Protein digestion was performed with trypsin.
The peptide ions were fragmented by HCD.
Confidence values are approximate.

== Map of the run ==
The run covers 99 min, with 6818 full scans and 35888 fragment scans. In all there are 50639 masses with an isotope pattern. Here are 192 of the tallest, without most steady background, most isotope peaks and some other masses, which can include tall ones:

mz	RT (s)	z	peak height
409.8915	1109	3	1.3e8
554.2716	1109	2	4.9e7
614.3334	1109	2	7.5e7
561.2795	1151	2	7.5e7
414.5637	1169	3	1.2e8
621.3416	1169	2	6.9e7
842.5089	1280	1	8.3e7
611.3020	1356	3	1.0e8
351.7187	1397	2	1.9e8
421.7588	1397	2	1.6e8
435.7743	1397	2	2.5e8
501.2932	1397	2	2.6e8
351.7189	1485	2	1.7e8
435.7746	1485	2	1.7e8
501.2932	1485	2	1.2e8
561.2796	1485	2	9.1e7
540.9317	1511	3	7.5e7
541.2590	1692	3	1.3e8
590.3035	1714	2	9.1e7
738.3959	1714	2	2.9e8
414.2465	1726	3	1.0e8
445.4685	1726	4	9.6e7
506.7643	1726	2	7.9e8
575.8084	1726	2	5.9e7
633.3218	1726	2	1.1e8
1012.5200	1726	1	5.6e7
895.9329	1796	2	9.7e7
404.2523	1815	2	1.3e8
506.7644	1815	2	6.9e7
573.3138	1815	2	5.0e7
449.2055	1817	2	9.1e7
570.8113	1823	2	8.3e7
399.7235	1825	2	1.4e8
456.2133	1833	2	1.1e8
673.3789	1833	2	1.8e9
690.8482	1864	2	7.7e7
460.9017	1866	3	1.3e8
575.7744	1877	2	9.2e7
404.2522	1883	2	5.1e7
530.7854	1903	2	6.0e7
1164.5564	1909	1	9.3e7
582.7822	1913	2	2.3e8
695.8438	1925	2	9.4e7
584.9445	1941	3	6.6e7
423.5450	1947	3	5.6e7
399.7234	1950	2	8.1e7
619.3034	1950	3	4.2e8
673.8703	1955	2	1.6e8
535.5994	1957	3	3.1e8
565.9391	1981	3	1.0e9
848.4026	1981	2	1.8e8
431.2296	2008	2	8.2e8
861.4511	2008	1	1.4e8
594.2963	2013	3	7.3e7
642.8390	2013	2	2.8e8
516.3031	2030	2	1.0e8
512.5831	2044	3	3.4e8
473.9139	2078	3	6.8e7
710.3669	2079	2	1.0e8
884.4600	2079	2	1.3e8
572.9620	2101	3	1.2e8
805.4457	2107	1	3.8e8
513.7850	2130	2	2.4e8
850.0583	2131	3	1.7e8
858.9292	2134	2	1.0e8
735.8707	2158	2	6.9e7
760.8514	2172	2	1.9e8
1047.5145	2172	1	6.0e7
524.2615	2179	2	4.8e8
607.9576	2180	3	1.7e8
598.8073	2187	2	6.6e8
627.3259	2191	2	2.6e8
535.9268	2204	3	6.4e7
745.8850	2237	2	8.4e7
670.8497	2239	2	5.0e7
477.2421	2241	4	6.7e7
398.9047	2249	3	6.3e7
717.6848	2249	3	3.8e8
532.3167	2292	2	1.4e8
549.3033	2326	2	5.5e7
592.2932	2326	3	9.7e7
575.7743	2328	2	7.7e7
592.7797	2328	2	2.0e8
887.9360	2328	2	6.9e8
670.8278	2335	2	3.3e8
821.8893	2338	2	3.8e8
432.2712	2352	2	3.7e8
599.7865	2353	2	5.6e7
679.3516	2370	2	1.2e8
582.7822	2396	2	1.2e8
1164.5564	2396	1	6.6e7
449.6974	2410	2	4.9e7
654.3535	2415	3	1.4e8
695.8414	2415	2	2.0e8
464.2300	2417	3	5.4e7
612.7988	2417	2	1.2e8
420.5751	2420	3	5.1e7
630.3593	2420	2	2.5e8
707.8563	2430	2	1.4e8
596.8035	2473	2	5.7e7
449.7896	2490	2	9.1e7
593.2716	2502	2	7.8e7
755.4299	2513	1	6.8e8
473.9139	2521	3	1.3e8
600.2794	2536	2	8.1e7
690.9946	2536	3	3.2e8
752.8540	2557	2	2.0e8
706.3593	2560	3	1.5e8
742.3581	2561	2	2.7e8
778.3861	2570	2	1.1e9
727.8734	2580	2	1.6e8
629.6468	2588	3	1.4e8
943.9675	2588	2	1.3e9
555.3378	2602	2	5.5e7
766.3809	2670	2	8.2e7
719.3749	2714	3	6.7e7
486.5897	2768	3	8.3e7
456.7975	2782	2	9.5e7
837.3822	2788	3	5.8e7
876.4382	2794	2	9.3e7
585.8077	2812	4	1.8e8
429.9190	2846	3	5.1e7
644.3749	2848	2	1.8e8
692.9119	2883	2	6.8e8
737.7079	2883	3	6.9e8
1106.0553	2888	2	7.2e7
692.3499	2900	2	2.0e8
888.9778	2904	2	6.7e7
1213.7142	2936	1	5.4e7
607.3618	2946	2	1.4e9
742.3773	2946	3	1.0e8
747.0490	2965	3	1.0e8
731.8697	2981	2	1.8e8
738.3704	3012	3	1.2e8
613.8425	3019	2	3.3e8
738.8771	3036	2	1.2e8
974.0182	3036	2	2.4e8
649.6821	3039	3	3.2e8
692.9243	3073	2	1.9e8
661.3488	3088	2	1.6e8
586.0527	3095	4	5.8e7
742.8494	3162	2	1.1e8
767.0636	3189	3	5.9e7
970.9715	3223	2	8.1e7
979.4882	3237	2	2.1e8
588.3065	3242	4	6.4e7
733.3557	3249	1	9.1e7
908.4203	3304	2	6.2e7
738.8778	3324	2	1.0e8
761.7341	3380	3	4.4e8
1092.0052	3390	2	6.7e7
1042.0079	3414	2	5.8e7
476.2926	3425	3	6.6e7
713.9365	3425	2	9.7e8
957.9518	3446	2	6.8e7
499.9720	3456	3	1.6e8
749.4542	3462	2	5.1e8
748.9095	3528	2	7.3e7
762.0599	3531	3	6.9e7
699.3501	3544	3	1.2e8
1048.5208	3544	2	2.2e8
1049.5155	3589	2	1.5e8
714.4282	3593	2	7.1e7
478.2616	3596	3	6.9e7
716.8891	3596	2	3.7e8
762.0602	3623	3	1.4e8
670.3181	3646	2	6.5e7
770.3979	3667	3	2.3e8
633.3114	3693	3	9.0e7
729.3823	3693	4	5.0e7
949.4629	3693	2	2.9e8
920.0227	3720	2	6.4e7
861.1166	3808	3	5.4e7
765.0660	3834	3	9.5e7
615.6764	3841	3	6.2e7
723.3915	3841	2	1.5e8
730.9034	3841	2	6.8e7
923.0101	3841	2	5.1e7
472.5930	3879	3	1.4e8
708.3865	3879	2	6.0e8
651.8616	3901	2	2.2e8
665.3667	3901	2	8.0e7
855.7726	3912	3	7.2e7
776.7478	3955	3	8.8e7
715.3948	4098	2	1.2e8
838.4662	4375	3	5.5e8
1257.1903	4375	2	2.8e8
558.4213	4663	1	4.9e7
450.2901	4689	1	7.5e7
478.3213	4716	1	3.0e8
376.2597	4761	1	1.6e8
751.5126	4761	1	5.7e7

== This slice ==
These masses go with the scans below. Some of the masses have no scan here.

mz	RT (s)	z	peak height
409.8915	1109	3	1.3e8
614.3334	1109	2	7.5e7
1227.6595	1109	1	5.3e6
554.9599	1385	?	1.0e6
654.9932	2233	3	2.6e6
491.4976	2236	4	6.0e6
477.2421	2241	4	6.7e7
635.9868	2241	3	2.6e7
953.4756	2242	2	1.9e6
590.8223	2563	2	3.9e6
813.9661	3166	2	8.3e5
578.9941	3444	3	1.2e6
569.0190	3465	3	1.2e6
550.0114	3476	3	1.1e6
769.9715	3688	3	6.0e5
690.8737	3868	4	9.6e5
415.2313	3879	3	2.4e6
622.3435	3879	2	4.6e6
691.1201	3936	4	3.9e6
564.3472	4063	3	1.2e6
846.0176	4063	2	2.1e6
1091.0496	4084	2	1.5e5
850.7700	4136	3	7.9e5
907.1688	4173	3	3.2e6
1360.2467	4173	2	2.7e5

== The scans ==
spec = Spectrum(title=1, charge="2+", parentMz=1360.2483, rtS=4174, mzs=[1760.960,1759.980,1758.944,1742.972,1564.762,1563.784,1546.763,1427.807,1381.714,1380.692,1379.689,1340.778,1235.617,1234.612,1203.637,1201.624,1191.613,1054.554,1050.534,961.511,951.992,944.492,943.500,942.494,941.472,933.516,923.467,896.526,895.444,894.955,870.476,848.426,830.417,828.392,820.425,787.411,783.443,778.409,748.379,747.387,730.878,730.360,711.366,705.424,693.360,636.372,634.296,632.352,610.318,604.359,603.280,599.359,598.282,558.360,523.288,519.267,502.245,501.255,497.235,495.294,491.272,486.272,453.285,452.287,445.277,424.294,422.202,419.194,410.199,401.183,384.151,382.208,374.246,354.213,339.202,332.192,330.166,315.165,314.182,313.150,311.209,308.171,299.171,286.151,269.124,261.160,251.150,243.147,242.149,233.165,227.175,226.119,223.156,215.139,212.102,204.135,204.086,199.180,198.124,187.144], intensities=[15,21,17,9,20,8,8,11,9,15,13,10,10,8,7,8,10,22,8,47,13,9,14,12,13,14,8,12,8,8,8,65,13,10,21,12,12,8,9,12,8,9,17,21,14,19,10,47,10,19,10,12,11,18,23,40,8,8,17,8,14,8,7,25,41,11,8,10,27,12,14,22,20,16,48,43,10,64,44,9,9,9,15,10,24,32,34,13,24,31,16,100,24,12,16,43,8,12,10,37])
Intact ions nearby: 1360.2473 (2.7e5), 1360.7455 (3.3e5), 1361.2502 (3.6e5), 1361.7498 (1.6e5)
Labelled peaks: 204.14 y2, 332.19 y3, 445.28 y4, 558.36 y5, 705.42 y6, 1340.78 y12, 1427.81 y13, 215.14 b2, 330.17 b3, 598.28 b6, 711.37 b7, 848.43 b8, 961.51 b9, 1379.69 b13, 1563.78 b15, 894.96 b17(2+), 314.18 y3-H2O, 315.17 y3-NH3, 693.36 b7-H2O, 830.42 b8-H2O, 943.50 b9-H2O, 944.49 b9-NH3, 730.36 b14-NH3(2+), 1546.76 b15-NH3, 942.49 b18-H2O(2+), 187.14 a2, 820.43 a8, 933.52 a9, 269.12 internal PNG, 299.17 internal IQG, 308.17 internal GLH, 313.15 internal SPQ, 339.20 internal PQL, 374.25 internal LIF, 382.21 internal PNGL, 384.15 internal DPNG, 419.19 internal PSFS, 452.29 internal PQLI, 519.27 internal PNGLH, 523.29 internal PSPQL, 599.36 internal PQLIF, 603.28 internal PSFSPS, 632.35 internal PNGLHL, 636.37 internal PSPQLI, 1380.69 b13 iso1
Sequence: TIDPNGLHLPSFSPSPQLIFIIQGK
Match probability: 99%

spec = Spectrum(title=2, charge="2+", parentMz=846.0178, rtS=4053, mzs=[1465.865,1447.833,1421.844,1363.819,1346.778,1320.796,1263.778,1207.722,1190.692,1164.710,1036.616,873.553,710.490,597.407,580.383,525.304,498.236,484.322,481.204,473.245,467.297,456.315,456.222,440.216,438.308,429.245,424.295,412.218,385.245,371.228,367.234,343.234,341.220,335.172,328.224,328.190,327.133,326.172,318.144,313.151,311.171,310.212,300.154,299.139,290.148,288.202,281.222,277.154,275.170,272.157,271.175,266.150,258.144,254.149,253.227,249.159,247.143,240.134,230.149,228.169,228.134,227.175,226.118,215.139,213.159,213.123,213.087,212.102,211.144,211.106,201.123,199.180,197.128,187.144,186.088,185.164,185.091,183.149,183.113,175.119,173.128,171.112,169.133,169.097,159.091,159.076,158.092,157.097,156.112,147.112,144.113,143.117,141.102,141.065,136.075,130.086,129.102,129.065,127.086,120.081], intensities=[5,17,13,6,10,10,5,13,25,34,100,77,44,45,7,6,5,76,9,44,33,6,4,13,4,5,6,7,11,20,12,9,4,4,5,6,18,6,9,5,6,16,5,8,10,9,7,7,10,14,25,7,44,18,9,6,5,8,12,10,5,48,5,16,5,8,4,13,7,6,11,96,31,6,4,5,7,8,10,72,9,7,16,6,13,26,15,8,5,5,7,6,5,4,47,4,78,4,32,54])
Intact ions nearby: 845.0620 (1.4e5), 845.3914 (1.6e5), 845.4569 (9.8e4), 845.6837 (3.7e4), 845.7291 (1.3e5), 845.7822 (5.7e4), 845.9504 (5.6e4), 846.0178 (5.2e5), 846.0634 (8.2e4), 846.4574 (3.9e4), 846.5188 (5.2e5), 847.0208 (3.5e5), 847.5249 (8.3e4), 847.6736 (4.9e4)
Labelled peaks: 175.12 y1, 288.20 y2, 597.41 y5, 710.49 y6, 873.55 y7, 1036.62 y8, 1363.82 y11, 227.18 b2, 328.22 b3, 385.25 b4, 158.09 y1-NH3, 271.18 y2-NH3, 467.30 y4-NH3, 580.38 y5-NH3, 1346.78 y11-NH3, 1447.83 y12-NH3, 310.21 b3-H2O, 367.23 b4-H2O, 1190.69 b10-NH3, 199.18 a2, 129.10 internal GV-CO, 141.07 internal TG-H2O, 157.10 internal GV, 159.08 internal TG, 169.13 internal PV-CO, 183.15 internal LP-CO, 185.16 internal VI-CO, 187.14 internal IT-CO, 197.13 internal PV, 211.14 internal LP, 213.16 internal VI, 215.14 internal IT, 240.13 internal TGV-H2O, 249.16 internal YI-CO, 254.15 internal ITG-H2O, 258.14 internal TGV, 272.16 internal ITG, 277.15 internal YI, 299.14 internal YY-CO, 327.13 internal YY, 335.17 internal K[+43.0058]Y, 371.23 internal ITGV, 429.25 internal TGVK[+43.0058], 440.22 internal YYI, 498.24 internal K[+43.0058]YY, 136.08 imm. Y
Sequence: LITGVK[+43.0058]YYILPVIR
Match probability: 85%
Also possible: LLTGVK[+43.0058]YYILPVIR - 5%
Leucine and isoleucine cannot be told apart here.

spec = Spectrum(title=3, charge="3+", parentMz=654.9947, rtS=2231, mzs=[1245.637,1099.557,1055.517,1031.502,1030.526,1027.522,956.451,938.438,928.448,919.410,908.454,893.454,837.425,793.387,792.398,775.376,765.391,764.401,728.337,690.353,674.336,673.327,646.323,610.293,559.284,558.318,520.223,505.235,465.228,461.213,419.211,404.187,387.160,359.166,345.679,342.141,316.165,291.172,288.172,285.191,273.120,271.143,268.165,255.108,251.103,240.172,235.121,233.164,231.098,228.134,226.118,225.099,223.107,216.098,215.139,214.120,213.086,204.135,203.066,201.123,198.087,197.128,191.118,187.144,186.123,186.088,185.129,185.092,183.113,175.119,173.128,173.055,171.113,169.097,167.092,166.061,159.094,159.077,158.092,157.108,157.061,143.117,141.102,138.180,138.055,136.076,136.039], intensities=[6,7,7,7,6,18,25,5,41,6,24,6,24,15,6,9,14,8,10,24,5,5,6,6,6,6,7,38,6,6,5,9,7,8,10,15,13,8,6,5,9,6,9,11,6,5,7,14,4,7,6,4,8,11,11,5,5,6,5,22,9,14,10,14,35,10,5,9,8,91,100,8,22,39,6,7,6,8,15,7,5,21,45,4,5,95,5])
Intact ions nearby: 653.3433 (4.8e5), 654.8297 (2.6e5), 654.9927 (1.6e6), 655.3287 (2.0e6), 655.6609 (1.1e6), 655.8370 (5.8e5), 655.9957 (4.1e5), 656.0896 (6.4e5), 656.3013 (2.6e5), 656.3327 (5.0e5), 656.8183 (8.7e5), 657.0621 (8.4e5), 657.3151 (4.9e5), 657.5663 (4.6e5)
Labelled peaks: 175.12 y1, 404.19 y3, 505.24 y4, 690.35 y5, 345.68 y5(2+), 837.43 y6, 419.21 y6(2+), 908.45 y7, 201.12 b2, 559.28 b5, 793.39 b7, 956.45 b8, 1055.52 b9, 157.11 y1-H2O, 158.09 y1-NH3, 273.12 y2-NH3, 387.16 y3-NH3, 673.33 y5-NH3, 183.11 b2-H2O, 271.14 b5-H2O(2+), 775.38 b7-H2O, 938.44 b8-H2O, 173.13 a2, 765.39 a7, 928.45 a8, 1027.52 a9, 143.12 internal VA-CO, 171.11 internal VA, 198.09 internal TN-H2O, 203.07 internal SD, 216.10 internal TN, 223.11 internal SY-CO, 251.10 internal SY, 359.17 internal SDR, 136.08 imm. Y
Sequence: SLSDRFSYVAFK[+57.0215]TNDR
Match probability: 90%

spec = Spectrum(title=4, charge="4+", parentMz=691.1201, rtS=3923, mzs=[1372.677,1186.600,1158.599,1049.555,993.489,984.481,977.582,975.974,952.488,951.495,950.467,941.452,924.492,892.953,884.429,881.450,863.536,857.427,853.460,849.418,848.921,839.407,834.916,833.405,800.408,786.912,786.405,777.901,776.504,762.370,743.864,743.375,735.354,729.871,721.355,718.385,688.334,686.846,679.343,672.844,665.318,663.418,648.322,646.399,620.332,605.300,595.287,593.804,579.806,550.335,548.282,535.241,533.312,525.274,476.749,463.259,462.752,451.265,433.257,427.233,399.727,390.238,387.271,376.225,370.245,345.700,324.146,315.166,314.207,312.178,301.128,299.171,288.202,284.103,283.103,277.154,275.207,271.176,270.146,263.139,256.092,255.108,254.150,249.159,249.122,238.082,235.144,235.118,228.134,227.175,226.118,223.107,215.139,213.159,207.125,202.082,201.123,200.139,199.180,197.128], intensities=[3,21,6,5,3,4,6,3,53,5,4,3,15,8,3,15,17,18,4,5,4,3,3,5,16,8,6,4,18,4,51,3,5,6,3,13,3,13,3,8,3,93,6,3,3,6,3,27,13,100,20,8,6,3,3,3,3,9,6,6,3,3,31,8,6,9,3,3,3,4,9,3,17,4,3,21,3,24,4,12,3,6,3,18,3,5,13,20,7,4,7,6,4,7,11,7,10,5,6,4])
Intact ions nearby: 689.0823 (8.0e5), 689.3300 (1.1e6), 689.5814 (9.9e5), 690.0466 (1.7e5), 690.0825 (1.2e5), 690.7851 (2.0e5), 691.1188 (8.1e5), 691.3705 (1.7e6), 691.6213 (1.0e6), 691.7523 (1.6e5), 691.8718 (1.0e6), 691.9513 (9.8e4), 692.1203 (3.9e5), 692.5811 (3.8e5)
Labelled peaks: 288.20 y2, 387.27 y3, 550.34 y4, 663.42 y5, 776.50 y6, 863.54 y7, 977.58 y8, 277.15 b2, 433.26 b3, 548.28 b4, 605.30 b5, 718.39 b6, 881.45 b7, 952.49 b8, 476.75 b8(2+), 525.27 b9(2+), 1186.60 b10, 593.80 b10(2+), 1372.68 b11, 686.85 b11(2+), 743.86 b12(2+), 800.41 b13(2+), 857.43 b14(2+), 892.95 b15(2+), 993.49 b17(2+), 271.18 y2-NH3, 370.25 y3-NH3, 533.31 y4-NH3, 735.35 b12-NH3(2+), 848.92 b14-NH3(2+), 884.43 b15-NH3(2+), 941.45 b16-NH3(2+), 984.48 b17-H2O(2+), 249.16 a2, 853.46 a7, 924.49 a8, 1158.60 a10, 199.18 internal LL-CO, 200.14 internal NI-CO, 201.12 internal SL, 202.08 internal NS, 207.13 internal PH-CO, 213.16 internal VI, 227.18 internal LL, 228.13 internal NI, 235.12 internal PH, 235.14 internal YV-CO, 263.14 internal YV, 299.17 internal INA, 301.13 internal WN, 314.21 internal SLL, 315.17 internal NSL, 324.15 internal HW, 376.23 internal LYV, 390.24 internal LLY, 535.24 internal PHWN, 648.32 internal PHWNI, 762.37 internal PHWNIN, 849.42 b14-NH3(2+) iso1
Sequence: LYRN[+0.9840]GIYAPHWNINANSLLYVIR
Match probability: 99%

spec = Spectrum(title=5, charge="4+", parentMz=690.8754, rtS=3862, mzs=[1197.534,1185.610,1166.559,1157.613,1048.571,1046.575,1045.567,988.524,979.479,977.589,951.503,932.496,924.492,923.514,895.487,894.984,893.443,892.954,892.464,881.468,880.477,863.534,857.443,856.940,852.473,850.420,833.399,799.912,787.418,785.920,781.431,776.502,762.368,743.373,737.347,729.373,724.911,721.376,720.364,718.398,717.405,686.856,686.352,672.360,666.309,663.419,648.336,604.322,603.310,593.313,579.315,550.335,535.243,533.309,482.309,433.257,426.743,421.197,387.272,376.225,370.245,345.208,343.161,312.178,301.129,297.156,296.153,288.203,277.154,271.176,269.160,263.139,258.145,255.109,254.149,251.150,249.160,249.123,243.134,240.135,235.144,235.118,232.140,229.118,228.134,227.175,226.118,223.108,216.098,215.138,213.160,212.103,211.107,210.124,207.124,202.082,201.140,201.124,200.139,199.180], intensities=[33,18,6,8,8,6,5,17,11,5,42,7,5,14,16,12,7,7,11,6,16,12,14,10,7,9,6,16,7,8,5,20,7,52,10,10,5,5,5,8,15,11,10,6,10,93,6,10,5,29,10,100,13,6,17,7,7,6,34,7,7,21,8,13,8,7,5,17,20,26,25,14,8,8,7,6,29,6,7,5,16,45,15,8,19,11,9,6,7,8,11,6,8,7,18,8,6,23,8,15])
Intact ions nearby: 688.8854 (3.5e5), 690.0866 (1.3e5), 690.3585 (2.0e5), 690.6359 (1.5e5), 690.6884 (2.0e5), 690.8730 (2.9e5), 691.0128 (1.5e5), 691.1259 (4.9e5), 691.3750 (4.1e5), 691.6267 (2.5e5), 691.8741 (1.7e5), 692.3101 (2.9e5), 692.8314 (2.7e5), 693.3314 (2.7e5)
Relative to scan 4, this peptide measures about 0.98 Da lighter. Recurring here: scan 4's b3, y2, y3, y4, y5, y6, y7 and y8. Shifted by that mass: that scan's b5 to 604.32, b6 to 717.41, b7 to 880.48, b8 to 951.50, b10 to 1185.61.
Labelled peaks: 288.20 y2, 387.27 y3, 550.34 y4, 663.42 y5, 776.50 y6, 863.53 y7, 977.59 y8, 277.15 b2, 433.26 b3, 604.32 b5, 717.41 b6, 880.48 b7, 951.50 b8, 1048.57 b9, 1185.61 b10, 593.31 b10(2+), 686.35 b11(2+), 743.37 b12(2+), 799.91 b13(2+), 856.94 b14(2+), 892.46 b15(2+), 271.18 y2-NH3, 370.25 y3-NH3, 533.31 y4-NH3, 932.50 y16-NH3(2+), 249.16 a2, 852.47 a7, 923.51 a8, 199.18 internal LL-CO, 200.14 internal NI-CO, 201.12 internal SL, 202.08 internal NS, 207.12 internal PH-CO, 213.16 internal VI, 227.18 internal LL, 228.13 internal NI, 235.12 internal PH, 235.14 internal YV-CO, 263.14 internal YV, 301.13 internal WN, 376.23 internal LYV, 421.20 internal PHW, 535.24 internal PHWN, 762.37 internal PHWNIN, 686.86 b11(2+) iso1, 857.44 b14(2+) iso1
Sequence: LYRNGIYAPHWNINANSLLYVIR
Match probability: 99%

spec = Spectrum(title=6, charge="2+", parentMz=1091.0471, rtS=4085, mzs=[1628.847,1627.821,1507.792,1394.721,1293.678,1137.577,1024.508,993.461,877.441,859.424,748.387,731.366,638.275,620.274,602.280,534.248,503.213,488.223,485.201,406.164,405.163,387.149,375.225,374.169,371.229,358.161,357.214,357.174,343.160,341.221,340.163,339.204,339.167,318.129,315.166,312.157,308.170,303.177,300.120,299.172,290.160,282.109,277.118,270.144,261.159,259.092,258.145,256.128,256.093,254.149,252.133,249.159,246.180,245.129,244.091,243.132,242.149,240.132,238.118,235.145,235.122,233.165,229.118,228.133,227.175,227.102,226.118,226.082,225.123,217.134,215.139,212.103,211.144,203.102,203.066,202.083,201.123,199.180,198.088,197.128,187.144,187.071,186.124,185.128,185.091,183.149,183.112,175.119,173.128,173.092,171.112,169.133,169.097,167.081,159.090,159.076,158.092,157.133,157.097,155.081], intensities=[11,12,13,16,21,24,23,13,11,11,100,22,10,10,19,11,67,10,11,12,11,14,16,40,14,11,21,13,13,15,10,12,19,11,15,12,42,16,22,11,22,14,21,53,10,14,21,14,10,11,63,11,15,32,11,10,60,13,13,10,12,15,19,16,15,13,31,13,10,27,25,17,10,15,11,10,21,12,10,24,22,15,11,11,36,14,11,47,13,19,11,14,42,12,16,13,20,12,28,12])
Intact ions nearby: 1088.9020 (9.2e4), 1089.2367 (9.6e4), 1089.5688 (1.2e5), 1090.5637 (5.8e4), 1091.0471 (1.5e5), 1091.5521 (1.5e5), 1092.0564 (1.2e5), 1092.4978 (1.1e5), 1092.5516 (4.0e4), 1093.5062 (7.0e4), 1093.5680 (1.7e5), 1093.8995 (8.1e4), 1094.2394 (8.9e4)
Labelled peaks: 246.18 y2, 375.23 y3, 748.39 y6, 877.44 y7, 1024.51 y8, 1137.58 y9, 1293.68 y11, 1394.72 y12, 1507.79 y13, 203.10 b2, 318.13 b3, 405.16 b4, 357.21 y3-H2O, 731.37 y6-NH3, 859.42 y7-H2O, 185.09 b2-H2O, 300.12 b3-H2O, 387.15 b4-H2O, 238.12 internal SPA-H2O, 240.13 internal TGV-H2O, 252.13 internal PAT-H2O, 256.13 internal SPA, 258.15 internal TGV, 270.14 internal PAT, 357.17 internal SPAT, 358.16 internal EEV, 371.23 internal LTGV, 374.17 internal FEP, 406.16 internal FEE, 503.21 internal EPFE, 602.28 internal PFEEV
Sequence: TTDSPATLTGVIFEPFEEVK
Match probability: 99%

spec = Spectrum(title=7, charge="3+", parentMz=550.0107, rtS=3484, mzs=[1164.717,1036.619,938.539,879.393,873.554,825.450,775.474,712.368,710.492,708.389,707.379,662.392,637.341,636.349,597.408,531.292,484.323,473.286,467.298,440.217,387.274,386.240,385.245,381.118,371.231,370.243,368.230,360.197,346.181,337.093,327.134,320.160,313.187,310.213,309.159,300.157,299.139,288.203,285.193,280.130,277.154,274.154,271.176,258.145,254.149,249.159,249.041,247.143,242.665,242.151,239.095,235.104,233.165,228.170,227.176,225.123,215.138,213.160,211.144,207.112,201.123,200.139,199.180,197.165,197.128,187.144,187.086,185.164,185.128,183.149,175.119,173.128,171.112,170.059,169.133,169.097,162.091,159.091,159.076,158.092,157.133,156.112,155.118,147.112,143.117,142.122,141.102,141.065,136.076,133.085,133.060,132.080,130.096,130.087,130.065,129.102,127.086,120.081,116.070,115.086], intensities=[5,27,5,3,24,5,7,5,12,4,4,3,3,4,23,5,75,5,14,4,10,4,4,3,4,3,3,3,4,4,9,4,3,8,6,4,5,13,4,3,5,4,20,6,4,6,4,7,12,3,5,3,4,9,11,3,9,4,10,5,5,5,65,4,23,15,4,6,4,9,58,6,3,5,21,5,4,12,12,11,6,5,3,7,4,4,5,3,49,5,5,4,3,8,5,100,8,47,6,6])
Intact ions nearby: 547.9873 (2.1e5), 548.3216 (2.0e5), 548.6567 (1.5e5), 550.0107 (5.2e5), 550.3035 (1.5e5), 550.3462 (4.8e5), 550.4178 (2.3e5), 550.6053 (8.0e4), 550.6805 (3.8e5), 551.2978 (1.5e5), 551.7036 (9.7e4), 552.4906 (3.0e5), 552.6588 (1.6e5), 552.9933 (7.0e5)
Relative to scan 2, this peptide measures about 43.01 Da lighter. The peaks in common include scan 2's b2, b4, y1, y2, y5, y6, y7 and y8.
Labelled peaks: 175.12 y1, 288.20 y2, 387.27 y3, 484.32 y4, 242.67 y4(2+), 597.41 y5, 710.49 y6, 873.55 y7, 1036.62 y8, 227.18 b2, 385.25 b4, 775.47 b7, 938.54 b8, 1164.72 b10, 158.09 y1-NH3, 271.18 y2-NH3, 370.24 y3-NH3, 467.30 y4-NH3, 310.21 b3-H2O, 199.18 a2, 141.07 internal TG-H2O, 159.08 internal TG, 169.13 internal PV-CO, 183.15 internal LP-CO, 185.16 internal VI-CO, 187.14 internal IT-CO, 197.13 internal PV, 211.14 internal LP, 213.16 internal VI, 215.14 internal IT, 228.17 internal VK, 249.16 internal YI-CO, 258.15 internal TGV, 277.15 internal YI, 285.19 internal GVK, 299.14 internal YY-CO, 327.13 internal YY, 371.23 internal ITGV, 386.24 internal TGVK, 440.22 internal YYI, 136.08 imm. Y
Sequence: LITGVKYYILPVIR
Match probability: 90%
Also possible: LLTGVKYYILPVIR - 5%
Leucine and isoleucine cannot be told apart here.

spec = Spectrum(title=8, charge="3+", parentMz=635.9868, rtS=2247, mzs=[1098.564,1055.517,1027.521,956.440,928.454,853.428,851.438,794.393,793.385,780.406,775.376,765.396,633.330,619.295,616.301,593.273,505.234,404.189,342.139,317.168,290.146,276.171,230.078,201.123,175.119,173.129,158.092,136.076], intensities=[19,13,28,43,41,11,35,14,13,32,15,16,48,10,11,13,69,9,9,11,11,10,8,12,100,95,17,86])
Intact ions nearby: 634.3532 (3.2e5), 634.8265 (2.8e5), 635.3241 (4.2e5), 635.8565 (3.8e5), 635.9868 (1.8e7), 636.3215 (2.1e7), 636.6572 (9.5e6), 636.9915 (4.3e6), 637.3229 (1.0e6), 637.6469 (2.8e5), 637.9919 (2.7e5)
Relative to scan 3, this peptide measures about 57.02 Da lighter. Shared peaks include scan 3's b2, b7, b8, b9, y1, y3 and y4. Moved by the same mass, divided by the ion's charge: that scan's y5 to 633.33, y5(2+) to 317.17, y6 to 780.41, y7 to 851.44.
Labelled peaks: 175.12 y1, 290.15 y2, 404.19 y3, 505.23 y4, 633.33 y5, 317.17 y5(2+), 780.41 y6, 851.44 y7, 853.43 y14(2+), 201.12 b2, 793.39 b7, 956.44 b8, 1055.52 b9, 158.09 y1-NH3, 616.30 y5-NH3, 775.38 b7-H2O, 173.13 a2, 928.45 a8, 1027.52 a9, 230.08 internal ND, 276.17 internal FK, 136.08 imm. Y
Sequence: SLSDRFSYVAFKTNDR
Match probability: 99%

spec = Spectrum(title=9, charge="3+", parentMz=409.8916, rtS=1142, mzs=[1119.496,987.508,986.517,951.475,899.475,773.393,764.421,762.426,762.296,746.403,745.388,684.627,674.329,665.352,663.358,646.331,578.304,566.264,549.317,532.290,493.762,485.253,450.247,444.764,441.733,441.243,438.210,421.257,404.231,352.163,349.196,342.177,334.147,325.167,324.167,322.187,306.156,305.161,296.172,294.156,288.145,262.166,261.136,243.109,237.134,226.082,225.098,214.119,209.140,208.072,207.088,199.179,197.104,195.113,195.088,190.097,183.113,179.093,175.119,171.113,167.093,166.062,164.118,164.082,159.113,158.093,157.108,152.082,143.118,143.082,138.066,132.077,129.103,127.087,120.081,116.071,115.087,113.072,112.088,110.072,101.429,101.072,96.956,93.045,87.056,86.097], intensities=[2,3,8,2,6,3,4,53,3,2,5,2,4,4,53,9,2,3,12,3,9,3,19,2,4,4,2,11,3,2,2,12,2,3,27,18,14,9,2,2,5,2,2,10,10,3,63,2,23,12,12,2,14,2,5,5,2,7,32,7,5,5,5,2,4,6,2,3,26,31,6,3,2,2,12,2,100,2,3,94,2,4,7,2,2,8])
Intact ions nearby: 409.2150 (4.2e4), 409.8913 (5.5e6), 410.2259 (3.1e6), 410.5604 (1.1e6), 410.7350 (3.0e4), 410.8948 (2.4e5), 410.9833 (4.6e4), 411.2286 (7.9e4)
Labelled peaks: 175.12 y1, 322.19 y2, 421.26 y3, 549.32 y4, 663.36 y5, 762.43 y6, 450.25 y7(2+), 986.52 y8, 493.76 y8(2+), 143.08 b2, 157.11 y1-H2O, 158.09 y1-NH3, 305.16 y2-NH3, 404.23 y3-NH3, 532.29 y4-NH3, 646.33 y5-NH3, 441.73 y7-NH3(2+), 485.25 y8-NH3(2+), 115.09 a2, 143.12 internal AV-CO, 171.11 internal AV, 197.10 internal SH-CO, 207.09 internal SH-H2O, 209.14 internal HV-CO, 214.12 internal VN, 225.10 internal SH, 237.13 internal HV, 243.11 internal NQ, 306.16 internal VSH-H2O, 324.17 internal VSH, 342.18 internal VNQ, 438.21 internal SHVN, 441.24 internal VNQV, 87.06 imm. N, 101.07 imm. Q, 110.07 imm. H, 112.09 imm. R-NH3, 120.08 imm. F
Sequence: AAVSHVNQVFR
Match probability: 99%

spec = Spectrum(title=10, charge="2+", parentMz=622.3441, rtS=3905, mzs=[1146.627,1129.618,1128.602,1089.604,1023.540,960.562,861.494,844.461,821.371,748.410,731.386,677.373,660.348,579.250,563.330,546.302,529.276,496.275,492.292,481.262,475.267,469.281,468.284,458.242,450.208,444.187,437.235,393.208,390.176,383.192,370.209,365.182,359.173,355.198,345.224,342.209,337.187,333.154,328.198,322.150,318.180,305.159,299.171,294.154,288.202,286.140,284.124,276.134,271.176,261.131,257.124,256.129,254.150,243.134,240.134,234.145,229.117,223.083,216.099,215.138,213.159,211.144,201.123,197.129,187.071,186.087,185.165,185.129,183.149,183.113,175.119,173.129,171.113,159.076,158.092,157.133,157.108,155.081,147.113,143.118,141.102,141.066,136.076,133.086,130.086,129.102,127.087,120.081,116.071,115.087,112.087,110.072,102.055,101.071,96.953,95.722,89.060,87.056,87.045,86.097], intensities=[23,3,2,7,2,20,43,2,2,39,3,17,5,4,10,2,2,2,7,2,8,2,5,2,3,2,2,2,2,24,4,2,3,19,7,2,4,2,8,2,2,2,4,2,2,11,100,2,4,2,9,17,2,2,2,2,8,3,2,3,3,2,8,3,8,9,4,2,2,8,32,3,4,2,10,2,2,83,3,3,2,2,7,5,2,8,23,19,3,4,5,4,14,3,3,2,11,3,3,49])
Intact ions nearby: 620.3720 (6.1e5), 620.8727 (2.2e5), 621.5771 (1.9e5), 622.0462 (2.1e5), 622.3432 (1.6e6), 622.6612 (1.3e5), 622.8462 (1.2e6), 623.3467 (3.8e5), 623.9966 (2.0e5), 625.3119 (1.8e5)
Labelled peaks: 175.12 y1, 288.20 y2, 345.22 y3, 492.29 y4, 563.33 y5, 677.37 y6, 748.41 y7, 861.49 y8, 960.56 y9, 1089.60 y10, 1146.63 y11, 155.08 b2, 284.12 b3, 383.19 b4, 496.28 b5, 157.11 y1-H2O, 158.09 y1-NH3, 271.18 y2-NH3, 328.20 y3-NH3, 475.27 y4-NH3, 546.30 y5-NH3, 660.35 y6-NH3, 731.39 y7-NH3, 844.46 y8-NH3, 365.18 b4-H2O, 127.09 a2, 256.13 a3, 355.20 a4, 468.28 a5, 143.12 internal GL-CO, 157.13 internal LA-CO, 159.08 internal GE-CO, 171.11 internal GL, 185.13 internal LA, 185.17 internal VL-CO, 186.09 internal AN, 187.07 internal GE, 201.12 internal EV-CO, 213.16 internal VL, 229.12 internal EV, 257.12 internal ANA, 276.13 internal AFG, 286.14 internal GEV, 299.17 internal LAN, 318.18 internal FGL, 333.15 internal NAF, 370.21 internal LANA, 390.18 internal NAFG, 86.10 imm. L/I, 87.06 imm. N, 102.06 imm. E, 112.09 imm. R-NH3, 120.08 imm. F
Sequence: PGEVLANAFGLR
Match probability: 99%

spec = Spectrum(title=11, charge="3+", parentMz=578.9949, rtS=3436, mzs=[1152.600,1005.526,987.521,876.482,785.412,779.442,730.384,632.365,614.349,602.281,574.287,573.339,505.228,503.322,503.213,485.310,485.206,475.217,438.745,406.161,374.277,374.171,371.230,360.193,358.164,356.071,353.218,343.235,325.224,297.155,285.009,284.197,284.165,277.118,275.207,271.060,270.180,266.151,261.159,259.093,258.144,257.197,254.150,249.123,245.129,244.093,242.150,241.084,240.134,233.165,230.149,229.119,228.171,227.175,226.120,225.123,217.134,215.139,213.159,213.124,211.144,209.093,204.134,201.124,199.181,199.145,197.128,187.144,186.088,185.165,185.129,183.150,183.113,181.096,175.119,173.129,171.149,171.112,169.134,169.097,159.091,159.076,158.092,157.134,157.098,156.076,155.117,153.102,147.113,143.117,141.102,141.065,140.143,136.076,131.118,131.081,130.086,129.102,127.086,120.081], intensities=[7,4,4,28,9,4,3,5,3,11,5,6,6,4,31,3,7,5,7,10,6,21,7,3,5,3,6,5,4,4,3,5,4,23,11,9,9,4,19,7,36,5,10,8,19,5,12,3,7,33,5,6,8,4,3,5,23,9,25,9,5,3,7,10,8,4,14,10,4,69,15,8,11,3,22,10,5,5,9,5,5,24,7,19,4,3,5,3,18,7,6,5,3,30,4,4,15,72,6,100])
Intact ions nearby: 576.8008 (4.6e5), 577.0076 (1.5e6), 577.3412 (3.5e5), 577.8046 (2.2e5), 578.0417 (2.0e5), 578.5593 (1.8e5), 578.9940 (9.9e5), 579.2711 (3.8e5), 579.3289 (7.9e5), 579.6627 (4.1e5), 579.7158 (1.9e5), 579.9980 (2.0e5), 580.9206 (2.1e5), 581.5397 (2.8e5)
Labelled peaks: 147.11 y1, 275.21 y2, 374.28 y3, 503.32 y4, 632.37 y5, 876.48 y7, 438.75 y7(2+), 1005.53 y8, 1152.60 y9, 213.16 b2, 371.23 b4, 129.10 y1-H2O, 130.09 y1-NH3, 257.20 y2-H2O, 485.31 y4-H2O, 614.35 y5-H2O, 987.52 y8-H2O, 353.22 b4-H2O, 185.17 a2, 343.24 a4, 240.13 internal TGV-H2O, 258.14 internal TGV, 270.18 internal GVL, 358.16 internal EEV, 374.17 internal FEP, 406.16 internal FEE, 503.21 internal EPFE, 505.23 internal FEEV, 602.28 internal PFEEV, 120.08 imm. F
Sequence: VLTGVLFEPFEEVKK
Match probability: 99%

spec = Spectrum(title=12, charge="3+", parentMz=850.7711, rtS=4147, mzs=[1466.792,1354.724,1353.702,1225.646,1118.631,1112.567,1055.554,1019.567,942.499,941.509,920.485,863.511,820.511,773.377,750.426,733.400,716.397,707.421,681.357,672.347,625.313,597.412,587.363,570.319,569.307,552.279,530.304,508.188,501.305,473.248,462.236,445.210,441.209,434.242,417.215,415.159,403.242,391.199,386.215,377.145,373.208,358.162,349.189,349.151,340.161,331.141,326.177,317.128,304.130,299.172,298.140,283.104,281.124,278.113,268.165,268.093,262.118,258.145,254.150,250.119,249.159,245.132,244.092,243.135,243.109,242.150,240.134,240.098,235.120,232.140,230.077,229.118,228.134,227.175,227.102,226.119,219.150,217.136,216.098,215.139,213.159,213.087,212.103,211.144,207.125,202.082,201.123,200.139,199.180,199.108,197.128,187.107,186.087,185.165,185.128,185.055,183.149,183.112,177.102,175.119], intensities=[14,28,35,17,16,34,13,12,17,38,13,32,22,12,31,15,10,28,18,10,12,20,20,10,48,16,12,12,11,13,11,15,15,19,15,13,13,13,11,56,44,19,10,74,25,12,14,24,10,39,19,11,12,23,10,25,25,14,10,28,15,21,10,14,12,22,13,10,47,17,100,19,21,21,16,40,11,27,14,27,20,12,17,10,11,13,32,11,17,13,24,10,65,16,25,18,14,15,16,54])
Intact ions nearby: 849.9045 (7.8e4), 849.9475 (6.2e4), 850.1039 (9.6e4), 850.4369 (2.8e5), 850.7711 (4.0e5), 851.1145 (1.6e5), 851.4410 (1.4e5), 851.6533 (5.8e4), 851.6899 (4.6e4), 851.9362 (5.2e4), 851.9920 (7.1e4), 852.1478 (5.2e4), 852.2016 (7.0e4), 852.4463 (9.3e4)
Labelled peaks: 373.21 y3, 187.11 y3(2+), 501.31 y4, 716.40 y6, 941.51 y8, 1055.55 y9, 1112.57 y10, 1225.65 y11, 1353.70 y13, 1466.79 y14, 230.08 b3, 377.15 b4, 508.19 b5, 258.15 y2-H2O, 242.15 y4-H2O(2+), 202.08 a3, 349.15 a4, 262.12 internal GGF, 299.17 internal LAN, 340.16 internal NPQ, 391.20 internal NYI, 441.21 internal PQNT, 462.24 internal LANY, 569.31 internal PQNTK
Sequence: DGGFMILANYIGALGNPQNTKPEK via the M+2 peak
Match probability: 99%

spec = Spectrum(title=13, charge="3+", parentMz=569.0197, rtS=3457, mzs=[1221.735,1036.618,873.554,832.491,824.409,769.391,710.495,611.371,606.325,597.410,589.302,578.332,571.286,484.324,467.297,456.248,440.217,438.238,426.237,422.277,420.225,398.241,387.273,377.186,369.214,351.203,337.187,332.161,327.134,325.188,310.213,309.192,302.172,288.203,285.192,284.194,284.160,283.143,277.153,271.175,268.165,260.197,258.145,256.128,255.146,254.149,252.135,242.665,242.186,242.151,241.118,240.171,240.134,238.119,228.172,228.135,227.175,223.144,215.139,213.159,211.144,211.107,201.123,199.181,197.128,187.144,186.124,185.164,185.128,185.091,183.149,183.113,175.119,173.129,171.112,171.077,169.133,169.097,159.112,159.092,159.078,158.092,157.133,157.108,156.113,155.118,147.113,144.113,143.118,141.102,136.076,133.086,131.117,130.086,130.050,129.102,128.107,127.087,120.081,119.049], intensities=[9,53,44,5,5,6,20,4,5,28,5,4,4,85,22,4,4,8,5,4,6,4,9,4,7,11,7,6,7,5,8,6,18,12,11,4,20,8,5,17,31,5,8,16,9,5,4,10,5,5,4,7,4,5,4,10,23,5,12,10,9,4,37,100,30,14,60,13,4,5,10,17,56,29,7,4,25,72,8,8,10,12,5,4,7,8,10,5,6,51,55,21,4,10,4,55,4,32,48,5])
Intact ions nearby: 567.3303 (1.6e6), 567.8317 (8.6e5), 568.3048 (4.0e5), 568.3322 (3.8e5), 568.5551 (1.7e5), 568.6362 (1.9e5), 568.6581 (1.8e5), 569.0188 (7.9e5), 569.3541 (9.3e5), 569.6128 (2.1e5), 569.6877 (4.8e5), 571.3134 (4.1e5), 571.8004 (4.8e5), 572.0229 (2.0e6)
Compared with scan 7, this peptide measures about 57.03 Da heavier. The peaks in common include scan 7's y2, y3, y4, y4(2+), y5, y6, y7 and y8. Shifted by that mass: that scan's b7 to 832.49.
Labelled peaks: 175.12 y1, 288.20 y2, 387.27 y3, 484.32 y4, 242.67 y4(2+), 597.41 y5, 710.50 y6, 873.55 y7, 1036.62 y8, 227.18 b2, 832.49 b7, 611.37 b10(2+), 157.11 y1-H2O, 158.09 y1-NH3, 271.18 y2-NH3, 467.30 y4-NH3, 310.21 b3-H2O, 199.18 a2, 240.13 internal TGV-H2O, 258.15 internal TGV, 440.22 internal YYI, 136.08 imm. Y
Sequence: LITGVK[+57.0215]YYILPVIR
Match probability: 70%
Also possible: LLTGVK[+57.0215]YYILPVIR - 5%
Leucine and isoleucine cannot be told apart here.

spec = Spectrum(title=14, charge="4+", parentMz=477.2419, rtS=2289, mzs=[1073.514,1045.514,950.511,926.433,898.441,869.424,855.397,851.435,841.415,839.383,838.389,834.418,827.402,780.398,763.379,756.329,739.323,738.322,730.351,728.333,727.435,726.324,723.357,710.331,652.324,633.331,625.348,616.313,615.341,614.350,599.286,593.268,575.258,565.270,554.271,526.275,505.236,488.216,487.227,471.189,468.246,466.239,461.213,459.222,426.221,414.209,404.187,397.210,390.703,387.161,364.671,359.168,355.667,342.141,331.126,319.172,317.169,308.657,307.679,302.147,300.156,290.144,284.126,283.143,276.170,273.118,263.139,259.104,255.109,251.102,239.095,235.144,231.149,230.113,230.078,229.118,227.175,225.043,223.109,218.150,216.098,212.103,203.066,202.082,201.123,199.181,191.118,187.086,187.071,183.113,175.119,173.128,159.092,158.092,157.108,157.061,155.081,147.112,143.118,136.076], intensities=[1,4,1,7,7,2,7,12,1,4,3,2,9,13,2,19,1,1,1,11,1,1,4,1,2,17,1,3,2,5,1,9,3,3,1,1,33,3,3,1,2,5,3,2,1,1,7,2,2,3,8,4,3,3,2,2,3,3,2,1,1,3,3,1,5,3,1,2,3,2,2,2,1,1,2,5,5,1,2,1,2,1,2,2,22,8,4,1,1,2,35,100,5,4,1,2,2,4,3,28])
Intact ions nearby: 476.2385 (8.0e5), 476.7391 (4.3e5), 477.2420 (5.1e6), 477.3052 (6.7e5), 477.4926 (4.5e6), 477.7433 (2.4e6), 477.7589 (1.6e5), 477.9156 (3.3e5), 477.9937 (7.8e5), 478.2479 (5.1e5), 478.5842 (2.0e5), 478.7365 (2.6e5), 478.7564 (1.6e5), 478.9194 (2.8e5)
Same neutral mass as scan 8, in a different charge state. The peaks in common include scan 8's y1, y2, y3, y4, y5, y5(2+), y6 and y7.
Labelled peaks: 175.12 y1, 290.14 y2, 404.19 y3, 505.24 y4, 633.33 y5, 317.17 y5(2+), 780.40 y6, 390.70 y6(2+), 851.44 y7, 426.22 y7(2+), 950.51 y8, 201.12 b2, 157.11 y1-H2O, 158.09 y1-NH3, 273.12 y2-NH3, 387.16 y3-NH3, 487.23 y4-H2O, 308.66 y5-NH3(2+), 763.38 y6-NH3, 183.11 b2-H2O, 173.13 a2, 202.08 internal ND-CO, 203.07 internal SD, 216.10 internal TN, 223.11 internal SY-CO, 230.08 internal ND, 235.14 internal YV-CO, 251.10 internal SY, 263.14 internal YV, 276.17 internal FK, 331.13 internal TND, 359.17 internal SDR, 459.22 internal KTND, 554.27 internal RFSY, 136.08 imm. Y
Sequence: SLSDRFSYVAFKTNDR
Match probability: 99%

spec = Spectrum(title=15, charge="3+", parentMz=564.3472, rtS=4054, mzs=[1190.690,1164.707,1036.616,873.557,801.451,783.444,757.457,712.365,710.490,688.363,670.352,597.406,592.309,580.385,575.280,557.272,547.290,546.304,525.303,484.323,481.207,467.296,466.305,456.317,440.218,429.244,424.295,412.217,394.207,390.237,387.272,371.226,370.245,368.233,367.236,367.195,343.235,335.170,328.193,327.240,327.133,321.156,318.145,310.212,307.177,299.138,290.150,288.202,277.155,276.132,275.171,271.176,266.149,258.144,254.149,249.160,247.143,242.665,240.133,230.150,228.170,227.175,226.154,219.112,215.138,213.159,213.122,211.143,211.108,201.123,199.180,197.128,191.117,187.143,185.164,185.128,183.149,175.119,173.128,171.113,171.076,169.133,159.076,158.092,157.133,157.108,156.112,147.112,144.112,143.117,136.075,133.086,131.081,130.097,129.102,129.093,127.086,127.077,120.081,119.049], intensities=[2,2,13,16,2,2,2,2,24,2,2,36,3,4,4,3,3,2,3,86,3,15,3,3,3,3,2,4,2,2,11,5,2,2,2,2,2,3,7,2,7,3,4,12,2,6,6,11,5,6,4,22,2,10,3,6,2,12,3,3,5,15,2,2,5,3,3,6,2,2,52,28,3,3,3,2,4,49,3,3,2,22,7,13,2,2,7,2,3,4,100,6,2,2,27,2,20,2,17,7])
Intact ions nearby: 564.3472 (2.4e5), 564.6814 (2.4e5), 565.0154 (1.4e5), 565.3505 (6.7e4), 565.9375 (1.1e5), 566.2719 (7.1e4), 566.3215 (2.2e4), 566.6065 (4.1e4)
Same neutral mass as scan 2, at another charge and at about the same time. Recurring here: that scan's b2, y1, y2, y5, y6, y7 and y8.
Labelled peaks: 175.12 y1, 288.20 y2, 387.27 y3, 242.67 y4(2+), 597.41 y5, 710.49 y6, 873.56 y7, 1036.62 y8, 227.18 b2, 157.11 y1-H2O, 158.09 y1-NH3, 271.18 y2-NH3, 370.25 y3-NH3, 467.30 y4-NH3, 580.39 y5-NH3, 310.21 b3-H2O, 367.24 b4-H2O, 466.31 b5-H2O, 801.45 b7-NH3, 199.18 a2, 131.08 internal TG-CO, 159.08 internal TG, 169.13 internal PV-CO, 183.15 internal LP-CO, 185.16 internal VI-CO, 187.14 internal IT-CO, 197.13 internal PV, 211.14 internal LP, 213.16 internal VI, 215.14 internal IT, 240.13 internal TGV-H2O, 249.16 internal YI-CO, 258.14 internal TGV, 277.16 internal YI, 299.14 internal YY-CO, 307.18 internal K[+43.0058]Y-CO, 327.13 internal YY, 335.17 internal K[+43.0058]Y, 371.23 internal ITGV, 390.24 internal YIL, 429.24 internal TGVK[+43.0058], 440.22 internal YYI, 136.08 imm. Y
Sequence: LITGVK[+43.0058]YYILPVIR
Match probability: 90%

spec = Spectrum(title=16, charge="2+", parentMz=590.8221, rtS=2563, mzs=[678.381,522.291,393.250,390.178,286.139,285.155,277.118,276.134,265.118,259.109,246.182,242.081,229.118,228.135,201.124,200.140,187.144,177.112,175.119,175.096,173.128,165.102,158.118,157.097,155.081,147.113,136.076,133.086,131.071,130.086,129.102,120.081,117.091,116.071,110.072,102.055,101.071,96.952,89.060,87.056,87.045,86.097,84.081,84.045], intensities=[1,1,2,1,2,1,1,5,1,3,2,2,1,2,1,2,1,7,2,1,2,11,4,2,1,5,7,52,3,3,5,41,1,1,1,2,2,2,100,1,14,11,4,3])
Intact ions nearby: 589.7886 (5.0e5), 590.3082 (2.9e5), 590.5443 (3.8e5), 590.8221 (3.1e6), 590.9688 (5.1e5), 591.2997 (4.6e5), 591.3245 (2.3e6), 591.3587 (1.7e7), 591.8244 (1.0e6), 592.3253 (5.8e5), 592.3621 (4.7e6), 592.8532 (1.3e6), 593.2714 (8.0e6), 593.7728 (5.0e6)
Labelled peaks: 147.11 y1, 246.18 y2, 393.25 y3, 522.29 y4, 678.38 y6, 276.13 b2, 390.18 b3, 129.10 y1-H2O, 130.09 y1-NH3, 259.11 b2-NH3, 285.16 internal NLG, 286.14 internal GVE, 84.05 imm. E-H2O, 84.08 imm. K-NH3, 86.10 imm. L/I, 87.06 imm. N, 101.07 imm. Q, 102.06 imm. E, 120.08 imm. F
Sequence: FQNLGVEFVK
Match probability: 99%

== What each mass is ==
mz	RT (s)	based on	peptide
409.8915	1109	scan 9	AAVSHVNQVFR
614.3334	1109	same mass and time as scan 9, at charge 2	AAVSHVNQVFR
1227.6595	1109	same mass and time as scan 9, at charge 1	AAVSHVNQVFR
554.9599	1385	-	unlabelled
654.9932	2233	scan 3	SLSDRFSYVAFK[+57.0215]TNDR
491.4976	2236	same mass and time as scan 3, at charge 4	SLSDRFSYVAFK[+57.0215]TNDR
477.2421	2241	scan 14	SLSDRFSYVAFKTNDR
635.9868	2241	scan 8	SLSDRFSYVAFKTNDR
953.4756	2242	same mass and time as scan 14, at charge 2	SLSDRFSYVAFKTNDR
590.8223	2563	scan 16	FQNLGVEFVK
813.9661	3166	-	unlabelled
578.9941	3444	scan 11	VLTGVLFEPFEEVKK
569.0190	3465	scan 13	LITGVK[+57.0215]YYILPVIR (uncertain)
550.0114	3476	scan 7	LITGVKYYILPVIR
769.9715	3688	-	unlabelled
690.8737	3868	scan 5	LYRNGIYAPHWNINANSLLYVIR
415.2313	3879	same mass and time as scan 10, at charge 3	PGEVLANAFGLR
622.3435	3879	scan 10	PGEVLANAFGLR
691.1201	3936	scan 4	LYRN[+0.9840]GIYAPHWNINANSLLYVIR
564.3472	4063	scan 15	LITGVK[+43.0058]YYILPVIR
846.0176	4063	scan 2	LITGVK[+43.0058]YYILPVIR
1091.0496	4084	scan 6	TTDSPATLTGVIFEPFEEVK
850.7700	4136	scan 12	DGGFMILANYIGALGNPQNTKPEK via the M+2 peak
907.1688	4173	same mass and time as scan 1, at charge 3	TIDPNGLHLPSFSPSPQLIFIIQGK
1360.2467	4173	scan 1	TIDPNGLHLPSFSPSPQLIFIIQGK